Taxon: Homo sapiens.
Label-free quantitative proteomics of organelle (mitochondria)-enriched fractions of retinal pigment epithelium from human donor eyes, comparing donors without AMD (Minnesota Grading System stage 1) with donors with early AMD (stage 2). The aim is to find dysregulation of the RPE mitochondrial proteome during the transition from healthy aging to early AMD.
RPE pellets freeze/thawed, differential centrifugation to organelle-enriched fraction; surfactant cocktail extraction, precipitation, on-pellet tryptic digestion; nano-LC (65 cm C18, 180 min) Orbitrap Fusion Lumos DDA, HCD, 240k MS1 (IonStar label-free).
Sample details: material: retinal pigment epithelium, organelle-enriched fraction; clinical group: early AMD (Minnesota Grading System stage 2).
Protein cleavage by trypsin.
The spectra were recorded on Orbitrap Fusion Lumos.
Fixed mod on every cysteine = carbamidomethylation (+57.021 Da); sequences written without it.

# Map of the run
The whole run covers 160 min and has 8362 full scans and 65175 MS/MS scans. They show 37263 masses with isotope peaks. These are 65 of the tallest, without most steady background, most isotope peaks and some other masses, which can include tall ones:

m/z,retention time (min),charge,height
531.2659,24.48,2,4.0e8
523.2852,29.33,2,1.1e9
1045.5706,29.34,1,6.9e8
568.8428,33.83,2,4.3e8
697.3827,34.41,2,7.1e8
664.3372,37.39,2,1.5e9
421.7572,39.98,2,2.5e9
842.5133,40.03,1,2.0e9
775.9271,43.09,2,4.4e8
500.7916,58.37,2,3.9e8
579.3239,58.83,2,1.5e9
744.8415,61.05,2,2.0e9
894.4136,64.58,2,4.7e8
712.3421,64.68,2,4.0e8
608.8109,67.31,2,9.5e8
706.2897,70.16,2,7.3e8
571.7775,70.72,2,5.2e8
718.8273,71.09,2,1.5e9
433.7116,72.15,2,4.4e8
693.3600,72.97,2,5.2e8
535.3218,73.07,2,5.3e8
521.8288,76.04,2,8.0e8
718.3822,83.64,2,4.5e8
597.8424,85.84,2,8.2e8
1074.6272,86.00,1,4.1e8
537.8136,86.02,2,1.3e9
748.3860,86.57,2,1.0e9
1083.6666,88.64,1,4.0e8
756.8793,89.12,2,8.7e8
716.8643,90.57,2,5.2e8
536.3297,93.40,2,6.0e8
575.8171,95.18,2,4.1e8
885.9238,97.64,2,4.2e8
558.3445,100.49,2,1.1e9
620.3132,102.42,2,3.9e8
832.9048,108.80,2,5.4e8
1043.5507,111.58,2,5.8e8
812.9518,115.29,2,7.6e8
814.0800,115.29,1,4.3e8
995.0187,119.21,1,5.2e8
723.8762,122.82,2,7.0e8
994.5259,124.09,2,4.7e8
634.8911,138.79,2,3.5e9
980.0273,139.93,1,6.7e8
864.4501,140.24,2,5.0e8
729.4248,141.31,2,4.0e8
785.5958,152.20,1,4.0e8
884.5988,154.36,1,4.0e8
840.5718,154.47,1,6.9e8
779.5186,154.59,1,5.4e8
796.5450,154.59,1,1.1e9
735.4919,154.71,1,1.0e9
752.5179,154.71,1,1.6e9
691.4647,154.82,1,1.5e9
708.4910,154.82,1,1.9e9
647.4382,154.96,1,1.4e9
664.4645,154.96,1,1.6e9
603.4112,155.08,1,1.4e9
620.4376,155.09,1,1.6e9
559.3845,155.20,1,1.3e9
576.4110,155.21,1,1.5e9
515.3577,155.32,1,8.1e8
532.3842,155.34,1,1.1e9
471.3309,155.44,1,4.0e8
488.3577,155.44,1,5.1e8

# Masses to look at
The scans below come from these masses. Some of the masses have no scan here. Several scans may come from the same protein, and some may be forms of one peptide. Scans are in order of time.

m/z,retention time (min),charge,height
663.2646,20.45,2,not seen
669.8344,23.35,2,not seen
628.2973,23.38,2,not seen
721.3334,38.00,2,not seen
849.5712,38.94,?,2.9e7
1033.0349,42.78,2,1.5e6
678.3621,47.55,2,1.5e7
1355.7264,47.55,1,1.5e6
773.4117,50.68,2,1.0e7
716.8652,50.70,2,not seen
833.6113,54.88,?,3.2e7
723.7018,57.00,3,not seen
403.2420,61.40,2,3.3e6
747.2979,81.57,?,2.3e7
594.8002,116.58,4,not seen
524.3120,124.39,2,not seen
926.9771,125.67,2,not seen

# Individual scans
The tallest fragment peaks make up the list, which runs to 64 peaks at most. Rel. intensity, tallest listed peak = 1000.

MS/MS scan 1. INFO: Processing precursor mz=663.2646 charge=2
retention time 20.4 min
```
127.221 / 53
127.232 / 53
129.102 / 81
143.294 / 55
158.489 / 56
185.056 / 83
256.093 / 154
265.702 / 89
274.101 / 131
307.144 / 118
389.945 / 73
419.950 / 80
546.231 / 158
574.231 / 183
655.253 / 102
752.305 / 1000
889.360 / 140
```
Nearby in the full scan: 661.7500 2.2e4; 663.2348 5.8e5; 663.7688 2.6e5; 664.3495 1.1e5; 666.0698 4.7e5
Top hit: DSAYHPSCTCK
Confidence: near certain, 99%
Fragment ions:
y6	752.305
b5	574.231
a5	546.231
b3-H2O	256.093
y7	889.360
b3	274.101
y2	307.144
y5	655.253
b2-H2O	185.056
y1-H2O	129.102

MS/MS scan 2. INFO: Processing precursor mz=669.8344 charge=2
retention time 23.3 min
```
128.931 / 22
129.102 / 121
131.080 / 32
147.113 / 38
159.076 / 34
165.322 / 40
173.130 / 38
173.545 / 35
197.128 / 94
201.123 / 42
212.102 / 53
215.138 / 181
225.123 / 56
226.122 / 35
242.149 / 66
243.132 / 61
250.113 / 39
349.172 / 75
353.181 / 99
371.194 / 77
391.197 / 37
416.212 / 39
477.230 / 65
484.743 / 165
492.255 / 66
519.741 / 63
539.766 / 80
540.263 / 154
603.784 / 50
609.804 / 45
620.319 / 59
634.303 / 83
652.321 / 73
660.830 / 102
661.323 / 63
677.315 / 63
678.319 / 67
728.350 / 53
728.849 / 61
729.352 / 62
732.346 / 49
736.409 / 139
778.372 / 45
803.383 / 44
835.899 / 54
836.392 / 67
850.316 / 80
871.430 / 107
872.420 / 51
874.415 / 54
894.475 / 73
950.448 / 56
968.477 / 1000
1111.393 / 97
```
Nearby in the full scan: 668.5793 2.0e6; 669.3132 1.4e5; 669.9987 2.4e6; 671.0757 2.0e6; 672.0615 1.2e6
Top hit: ELQPGSHIQSDK
Confidence: near certain, 99%
Fragment ions:
y9	968.477
a2	215.138
y9++	484.743
y10-NH3++	540.263
y1-H2O	129.102
y8	871.430
parent-H2O++	660.830
b3-H2O	353.181
y10-H2O++	539.766
b3	371.194
y3	349.172
int(LQ)	242.149
int(PGSHI)	492.255
y4	477.230
parent-NH3++	661.323
b2	243.132
int(PGSHIQ)	620.319
b2-H2O	225.123
y1	147.113

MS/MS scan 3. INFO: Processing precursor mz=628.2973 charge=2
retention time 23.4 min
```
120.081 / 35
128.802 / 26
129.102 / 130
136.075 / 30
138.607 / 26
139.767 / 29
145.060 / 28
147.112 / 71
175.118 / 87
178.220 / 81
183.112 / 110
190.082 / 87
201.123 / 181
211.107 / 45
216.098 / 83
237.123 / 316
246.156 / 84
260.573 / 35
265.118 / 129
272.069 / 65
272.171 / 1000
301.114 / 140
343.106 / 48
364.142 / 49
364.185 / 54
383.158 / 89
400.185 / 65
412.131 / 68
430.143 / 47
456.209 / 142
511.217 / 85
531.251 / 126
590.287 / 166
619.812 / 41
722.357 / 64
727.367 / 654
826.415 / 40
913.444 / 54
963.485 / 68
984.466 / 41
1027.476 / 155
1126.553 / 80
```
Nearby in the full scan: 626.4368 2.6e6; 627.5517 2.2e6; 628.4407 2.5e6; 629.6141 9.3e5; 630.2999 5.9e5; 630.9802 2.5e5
Top hit: EVN[Deamidated]GQPVGSDPR
Confidence: likely, 75%
Not ruled out: EVNGQ[Deamidated]PVGSDPR [long shot, 25%]
These differ only in where the modification sits.
Fragment ions (best match):
y2	272.171
y7	727.367
a2	201.123
y10	1027.476
int(PVGSD)	456.209
int(N[Deamidated]GQ)	301.114
y5	531.251
b4-H2O	383.158
y1	175.118
b5-H2O	511.217
y11	1126.553
y7++	364.185
b2-H2O	211.107
int(GS)	145.060

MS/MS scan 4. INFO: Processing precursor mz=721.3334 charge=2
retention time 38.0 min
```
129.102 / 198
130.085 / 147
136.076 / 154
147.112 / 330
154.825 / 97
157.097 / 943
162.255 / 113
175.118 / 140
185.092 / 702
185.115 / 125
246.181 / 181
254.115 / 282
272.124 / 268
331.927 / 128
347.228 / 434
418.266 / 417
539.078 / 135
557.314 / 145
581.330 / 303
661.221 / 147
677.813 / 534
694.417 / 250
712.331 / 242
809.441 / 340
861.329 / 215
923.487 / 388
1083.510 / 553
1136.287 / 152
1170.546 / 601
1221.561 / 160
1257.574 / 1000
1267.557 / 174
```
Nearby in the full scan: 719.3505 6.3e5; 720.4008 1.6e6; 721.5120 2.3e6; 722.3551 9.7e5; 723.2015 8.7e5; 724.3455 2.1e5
Top hit: SPSSCNDLYATVK
Confidence: near certain, 99%
Fragment ions:
y11	1257.574
a2	157.097
b2	185.092
y10	1170.546
y9	1083.510
y12++	677.813
y3	347.228
y4	418.266
y8	923.487
y7	809.441
y1	147.112
y5	581.330
b3-H2O	254.115
b3	272.124
y6	694.417
parent-H2O++	712.331
b8	861.329
y1-H2O	129.102
y2	246.181
imm. Y	136.076
int(PSSCND)	661.221
y1-NH3	130.085

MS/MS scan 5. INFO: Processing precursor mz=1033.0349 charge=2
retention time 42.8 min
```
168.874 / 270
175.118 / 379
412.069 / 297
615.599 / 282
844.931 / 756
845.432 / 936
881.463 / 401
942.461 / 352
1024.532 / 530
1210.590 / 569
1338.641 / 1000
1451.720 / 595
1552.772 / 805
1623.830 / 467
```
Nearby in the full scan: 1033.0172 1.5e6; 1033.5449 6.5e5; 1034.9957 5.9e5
Top hit: AKLEATLQEEAAIQQEHR
Confidence: very likely, 90%
Fragment ions:
y11	1338.641
y13	1552.772
y12	1451.720
y10	1210.590
parent-NH3++	1024.532
y14	1623.830
y7	881.463
y1	175.118

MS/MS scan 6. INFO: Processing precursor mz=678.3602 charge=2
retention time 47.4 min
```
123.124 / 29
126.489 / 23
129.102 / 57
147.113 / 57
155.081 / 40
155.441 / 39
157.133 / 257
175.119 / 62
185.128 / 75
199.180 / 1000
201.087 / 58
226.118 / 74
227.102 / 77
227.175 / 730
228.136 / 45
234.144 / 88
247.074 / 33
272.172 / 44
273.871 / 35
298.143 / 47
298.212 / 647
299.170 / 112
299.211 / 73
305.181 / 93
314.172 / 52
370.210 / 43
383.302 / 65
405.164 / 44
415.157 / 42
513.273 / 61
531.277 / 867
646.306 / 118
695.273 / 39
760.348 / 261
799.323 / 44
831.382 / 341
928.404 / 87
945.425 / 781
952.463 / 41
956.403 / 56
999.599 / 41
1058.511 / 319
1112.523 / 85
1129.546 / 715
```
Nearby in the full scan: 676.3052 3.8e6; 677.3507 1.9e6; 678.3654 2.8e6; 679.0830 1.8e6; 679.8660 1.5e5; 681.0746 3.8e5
Top hit: LIAINANDPEASK
Confidence: near certain, 99%
Fragment ions:
a2	199.180
y5	531.277
y9	945.425
b2	227.175
y11	1129.546
b3	298.212
y8	831.382
y10	1058.511
y7	760.348
int(IA-CO)	157.133
y6	646.306
int(AIN)	299.170
y3	305.181
y2	234.144
y9-NH3	928.404
y11-NH3	1112.523
int(PE)	227.102
int(IA)	185.128
int(EA)	201.087
y1	147.113
y1-H2O	129.102
int(IN)	228.136
int(AINA)	370.210
int(NAND)	415.157

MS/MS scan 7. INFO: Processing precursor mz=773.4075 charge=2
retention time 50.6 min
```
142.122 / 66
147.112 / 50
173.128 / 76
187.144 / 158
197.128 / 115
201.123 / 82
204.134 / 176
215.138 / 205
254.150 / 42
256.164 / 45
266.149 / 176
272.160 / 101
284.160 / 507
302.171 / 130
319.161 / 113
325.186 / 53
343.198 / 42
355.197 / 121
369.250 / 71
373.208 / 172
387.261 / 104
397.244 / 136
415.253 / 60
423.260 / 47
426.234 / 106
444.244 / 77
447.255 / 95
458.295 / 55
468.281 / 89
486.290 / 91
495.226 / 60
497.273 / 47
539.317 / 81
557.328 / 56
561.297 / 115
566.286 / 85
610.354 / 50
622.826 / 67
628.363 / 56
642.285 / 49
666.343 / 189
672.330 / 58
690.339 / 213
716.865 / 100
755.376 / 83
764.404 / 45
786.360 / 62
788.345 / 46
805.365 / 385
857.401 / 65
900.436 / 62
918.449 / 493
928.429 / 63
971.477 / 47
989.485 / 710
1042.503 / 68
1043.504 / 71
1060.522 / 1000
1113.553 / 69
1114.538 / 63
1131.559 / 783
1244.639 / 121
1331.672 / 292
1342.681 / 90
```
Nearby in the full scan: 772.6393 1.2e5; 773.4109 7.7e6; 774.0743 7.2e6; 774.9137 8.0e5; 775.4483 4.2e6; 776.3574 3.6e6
Top hit: LTSLAAALDENKDGK
Confidence: near certain, 99%
Fragment ions:
y10	1060.522
y11	1131.559
y9	989.485
b3-H2O	284.160
y8	918.449
y7	805.365
y13	1331.672
y6	690.339
b2	215.138
y13++	666.343
y2	204.134
int(TSLA)	373.208
a2	187.144
b4-H2O	397.244
b3	302.171
y12	1244.639
b2-H2O	197.128
y5	561.297
y3	319.161
a4	387.261
int(SLA)	272.160
y14++	716.865
y4	447.255
b5	486.290
b13	1342.681
b5-H2O	468.281
y11++	566.286
int(SL)	201.123
b6-H2O	539.317
int(SL-CO)	173.128
y10-NH3	1043.504
y11-H2O	1113.553
y12++	622.826
y11-NH3	1114.538
y8-H2O	900.436
b4	415.253
y6-H2O	672.330
b6	557.328
b7	628.363
a5	458.295
y1	147.112
b7-H2O	610.354
y9-H2O	971.477
y7-NH3	788.345
int(LAA)	256.164
parent-H2O++	764.404
int(SLAA)	343.198
int(SLA-H2O)	254.150

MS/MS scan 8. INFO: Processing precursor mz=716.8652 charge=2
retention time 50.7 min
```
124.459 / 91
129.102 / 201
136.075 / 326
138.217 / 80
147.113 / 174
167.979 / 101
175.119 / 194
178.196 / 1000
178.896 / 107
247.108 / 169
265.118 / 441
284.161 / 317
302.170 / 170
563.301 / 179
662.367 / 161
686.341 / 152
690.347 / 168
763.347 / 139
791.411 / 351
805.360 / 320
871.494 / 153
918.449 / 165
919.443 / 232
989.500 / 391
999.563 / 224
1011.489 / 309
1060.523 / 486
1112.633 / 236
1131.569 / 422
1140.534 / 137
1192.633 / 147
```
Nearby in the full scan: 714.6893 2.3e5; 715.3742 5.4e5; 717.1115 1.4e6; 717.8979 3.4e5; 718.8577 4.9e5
Relative to scan 7, this peptide measures about 113.08 Da lighter. The peaks in common include that scan's y1, y6, y7, y8, y9, y10 and y11. Moved by the same mass: that scan's b4 to 302.170 (b3 here).
Top hit: TSLAAALDENKDGK
Confidence: near certain, 99%
Fragment ions:
y10	1060.523
y11	1131.569
y9	989.500
y7	805.360
b3-H2O	284.161
y1-H2O	129.102
y1	147.113
b3	302.170
y6	690.347
y8	918.449

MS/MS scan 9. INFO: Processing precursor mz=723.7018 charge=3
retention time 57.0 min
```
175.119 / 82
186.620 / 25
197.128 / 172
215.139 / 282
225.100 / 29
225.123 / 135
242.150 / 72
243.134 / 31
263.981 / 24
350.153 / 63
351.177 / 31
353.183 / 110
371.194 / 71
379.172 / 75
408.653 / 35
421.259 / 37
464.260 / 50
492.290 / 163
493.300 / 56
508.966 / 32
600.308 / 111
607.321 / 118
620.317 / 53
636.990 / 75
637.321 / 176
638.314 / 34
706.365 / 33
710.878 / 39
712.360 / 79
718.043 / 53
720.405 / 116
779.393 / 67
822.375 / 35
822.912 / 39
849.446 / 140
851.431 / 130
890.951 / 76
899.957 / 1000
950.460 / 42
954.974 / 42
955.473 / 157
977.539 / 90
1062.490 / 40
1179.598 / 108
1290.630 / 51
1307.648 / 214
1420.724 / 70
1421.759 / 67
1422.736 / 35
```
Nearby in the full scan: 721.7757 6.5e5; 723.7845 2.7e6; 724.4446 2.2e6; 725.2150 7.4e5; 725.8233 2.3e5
Compared with scan 2, the neutral mass is about 830.43 Da heavier. Recurring here: scan 2's b2 and b3. Moved by the same mass, divided by the ion's charge: that scan's y1 to 977.539 (y8 here), y3 to 1179.598 (y10 here), y4 to 1307.648 (y11 here), y9++ to 899.957 (y16++ here).
Top hit: ELQPGSHIQSDKEIDAFVR
Confidence: near certain, 99%
Fragment ions:
y16++	899.957
a2	215.139
y11	1307.648
y4	492.290
y17-NH3++	955.473
y7	849.446
b2-H2O	225.123
y15++	851.431
y5	607.321
y6	720.405
y16+++	600.308
b3-H2O	353.183
y10	1179.598
y8	977.539
y1	175.119
y16-H2O++	890.951
int(PGSH)	379.172
int(LQ)	242.150
b3	371.194
y12	1420.724
y13++	779.393
int(PGSHIQ)	620.317
y11-NH3	1290.630
y17-H2O++	954.974
y14++	822.912
y12++	710.878
y3	421.259
b2	243.134
int(SH)	225.100

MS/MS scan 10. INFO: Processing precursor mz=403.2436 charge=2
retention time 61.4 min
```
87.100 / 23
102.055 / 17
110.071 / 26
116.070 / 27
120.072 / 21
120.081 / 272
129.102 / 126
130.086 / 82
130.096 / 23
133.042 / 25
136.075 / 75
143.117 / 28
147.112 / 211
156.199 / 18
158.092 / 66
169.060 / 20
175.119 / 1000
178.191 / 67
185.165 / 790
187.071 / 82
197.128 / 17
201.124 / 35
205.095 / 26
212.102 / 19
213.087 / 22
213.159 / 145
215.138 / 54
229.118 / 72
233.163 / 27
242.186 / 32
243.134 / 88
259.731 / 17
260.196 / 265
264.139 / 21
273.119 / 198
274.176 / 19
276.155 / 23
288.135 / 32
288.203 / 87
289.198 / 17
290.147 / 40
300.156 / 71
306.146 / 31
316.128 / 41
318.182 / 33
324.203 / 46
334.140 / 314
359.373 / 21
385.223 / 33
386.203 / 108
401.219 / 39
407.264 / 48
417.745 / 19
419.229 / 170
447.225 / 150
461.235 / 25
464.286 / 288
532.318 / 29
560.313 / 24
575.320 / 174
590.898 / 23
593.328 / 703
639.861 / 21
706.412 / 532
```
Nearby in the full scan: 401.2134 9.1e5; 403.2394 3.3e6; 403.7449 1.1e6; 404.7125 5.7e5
Top hit: VLEGFIK
Confidence: near certain, 99%
Fragment ions:
a2	185.165
y5	593.328
y6	706.412
int(EGF)	334.140
y4	464.286
imm. F	120.081
y2	260.196
y1	147.112
y5-H2O	575.320
int(LEGF)	447.225
b2	213.159
y1-H2O	129.102
int(LE)	243.134
y1-NH3	130.086
int(EG)	187.071
int(LEG)	300.156
int(LE-CO)	215.138
y3	407.264
int(EGF-H2O)	316.128
int(GFI)	318.182
y2-H2O	242.186
int(GF)	205.095
int(EG-H2O)	169.060
imm. E	102.055

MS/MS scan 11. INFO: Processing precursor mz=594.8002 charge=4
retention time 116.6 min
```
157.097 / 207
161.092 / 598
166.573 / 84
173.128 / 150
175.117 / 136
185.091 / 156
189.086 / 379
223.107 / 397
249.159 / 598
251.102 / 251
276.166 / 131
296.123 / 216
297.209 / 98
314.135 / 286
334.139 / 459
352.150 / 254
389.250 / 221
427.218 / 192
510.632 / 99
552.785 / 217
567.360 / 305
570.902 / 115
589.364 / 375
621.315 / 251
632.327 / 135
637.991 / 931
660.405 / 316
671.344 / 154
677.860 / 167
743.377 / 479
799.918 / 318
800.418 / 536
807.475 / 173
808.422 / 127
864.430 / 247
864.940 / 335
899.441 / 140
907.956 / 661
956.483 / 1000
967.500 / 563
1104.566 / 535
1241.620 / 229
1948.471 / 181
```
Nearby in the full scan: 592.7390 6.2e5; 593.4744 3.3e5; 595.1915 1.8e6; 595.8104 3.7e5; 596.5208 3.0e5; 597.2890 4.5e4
Top hit: TSYLPSEIMLHHCFASLLTR
Confidence: near certain, 99%
Fragment ions:
y16++	956.483
y16+++	637.991
y15++	907.956
a2	161.092
y8	967.500
y13++ isotope	800.418
y9	1104.566
y12++	743.377
b3-H2O	334.139
int(SY-CO)	223.107
b2	189.086
y5	589.364
y14++ isotope	864.940
y13++	799.918
y6	660.405
int(PSE)	314.135
b3	352.150
y10++	621.315
int(SY)	251.102
y14++	864.430
y10	1241.620
y3	389.250
y9++	552.785
int(PSE-H2O)	296.123
int(PS-CO)	157.097
int(LPSE)	427.218
y7	807.475
y11++	677.860
int(PS)	185.091
int(PSEIML)	671.344
y15-NH3++	899.441
y1	175.117
y2	276.166

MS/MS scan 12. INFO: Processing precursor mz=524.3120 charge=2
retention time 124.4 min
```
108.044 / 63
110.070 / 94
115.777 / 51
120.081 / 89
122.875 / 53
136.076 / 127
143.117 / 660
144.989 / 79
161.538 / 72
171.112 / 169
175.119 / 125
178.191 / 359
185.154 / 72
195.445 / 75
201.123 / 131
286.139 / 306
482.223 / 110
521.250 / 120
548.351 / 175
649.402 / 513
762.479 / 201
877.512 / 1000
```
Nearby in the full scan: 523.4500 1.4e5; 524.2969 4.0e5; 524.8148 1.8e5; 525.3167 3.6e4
Top hit: AVDITLLFR
Confidence: near certain, 99%
Fragment ions:
y7	877.512
a2	143.117
y5	649.402
b3	286.139
y6	762.479
y4	548.351
b2	171.112
y1	175.119
imm. F	120.081

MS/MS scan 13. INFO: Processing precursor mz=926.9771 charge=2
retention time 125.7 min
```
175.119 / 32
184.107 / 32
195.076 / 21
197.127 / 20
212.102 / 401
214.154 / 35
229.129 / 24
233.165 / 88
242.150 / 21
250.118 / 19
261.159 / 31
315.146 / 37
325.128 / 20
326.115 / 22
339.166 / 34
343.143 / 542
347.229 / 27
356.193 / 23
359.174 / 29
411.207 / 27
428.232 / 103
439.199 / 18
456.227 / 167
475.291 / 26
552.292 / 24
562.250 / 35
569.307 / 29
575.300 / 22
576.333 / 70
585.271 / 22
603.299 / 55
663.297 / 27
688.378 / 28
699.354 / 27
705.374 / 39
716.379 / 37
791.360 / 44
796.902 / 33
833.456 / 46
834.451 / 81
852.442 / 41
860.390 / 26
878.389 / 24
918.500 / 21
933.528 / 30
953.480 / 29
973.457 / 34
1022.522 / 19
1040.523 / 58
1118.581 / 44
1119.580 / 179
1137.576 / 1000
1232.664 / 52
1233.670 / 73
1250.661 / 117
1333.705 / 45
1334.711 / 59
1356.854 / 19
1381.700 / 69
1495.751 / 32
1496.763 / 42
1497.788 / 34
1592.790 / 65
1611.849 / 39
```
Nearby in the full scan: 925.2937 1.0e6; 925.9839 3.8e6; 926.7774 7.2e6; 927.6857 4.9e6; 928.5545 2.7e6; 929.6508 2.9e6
Top hit: LFPNMLPSTFETQSLK
Confidence: near certain, 99%
Fragment ions:
y10	1137.576
int(PNM)	343.143
int(PN)	212.102
y10-H2O	1119.580
int(PNML)	456.227
y11	1250.661
a2	233.165
y11-H2O isotope	1233.670
y5	576.333
y12	1381.700
y14	1592.790
y9	1040.523
b5	603.299
y11-H2O	1232.664
y13 isotope	1496.763
y7	852.442
y6	705.374
b6	716.379
int(PSTFE)	562.250
y14++	796.902
y13	1495.751
int(PN-CO)	184.107
b2	261.159
y8	953.480
int(NML)	359.174
int(PSTFET)	663.297
b6-NH3	699.354
y3	347.229
y4	475.291
a5	575.300
y9-H2O	1022.522

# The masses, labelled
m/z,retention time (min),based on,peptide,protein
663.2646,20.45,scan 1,DSAYHPSCTCK,CHDH
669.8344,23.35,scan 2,ELQPGSHIQSDK,CHDH
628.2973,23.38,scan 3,EVN[Deamidated]GQPVGSDPR (site uncertain),MPP2
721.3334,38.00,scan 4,SPSSCNDLYATVK,PAG1
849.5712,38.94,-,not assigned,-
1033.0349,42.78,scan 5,AKLEATLQEEAAIQQEHR,LETM1
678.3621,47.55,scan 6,LIAINANDPEASK,PPA2
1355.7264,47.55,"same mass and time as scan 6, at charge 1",LIAINANDPEASK,PPA2
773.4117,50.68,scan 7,LTSLAAALDENKDGK,LETM1
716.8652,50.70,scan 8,TSLAAALDENKDGK,LETM1
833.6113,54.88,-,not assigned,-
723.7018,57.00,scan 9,ELQPGSHIQSDKEIDAFVR,CHDH
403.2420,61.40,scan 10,VLEGFIK,CRELD1
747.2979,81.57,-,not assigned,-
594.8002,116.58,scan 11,TSYLPSEIMLHHCFASLLTR,KCNJ13
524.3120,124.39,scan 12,AVDITLLFR,STX18
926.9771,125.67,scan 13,LFPNMLPSTFETQSLK,LETM1

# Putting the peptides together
- Scans 1, 2 and 9: 3 peptides of Choline dehydrogenase, mitochondrial (CHDH, Q8NE62). These scans cover residues 485-503 and 507-517 of its 594 residues.
- Scans 5, 7, 8 and 13: 4 peptides of Mitochondrial proton/calcium exchanger protein (LETM1, O95202). These scans cover residues 231-246, 464-481 and 668-682 of its 739 residues.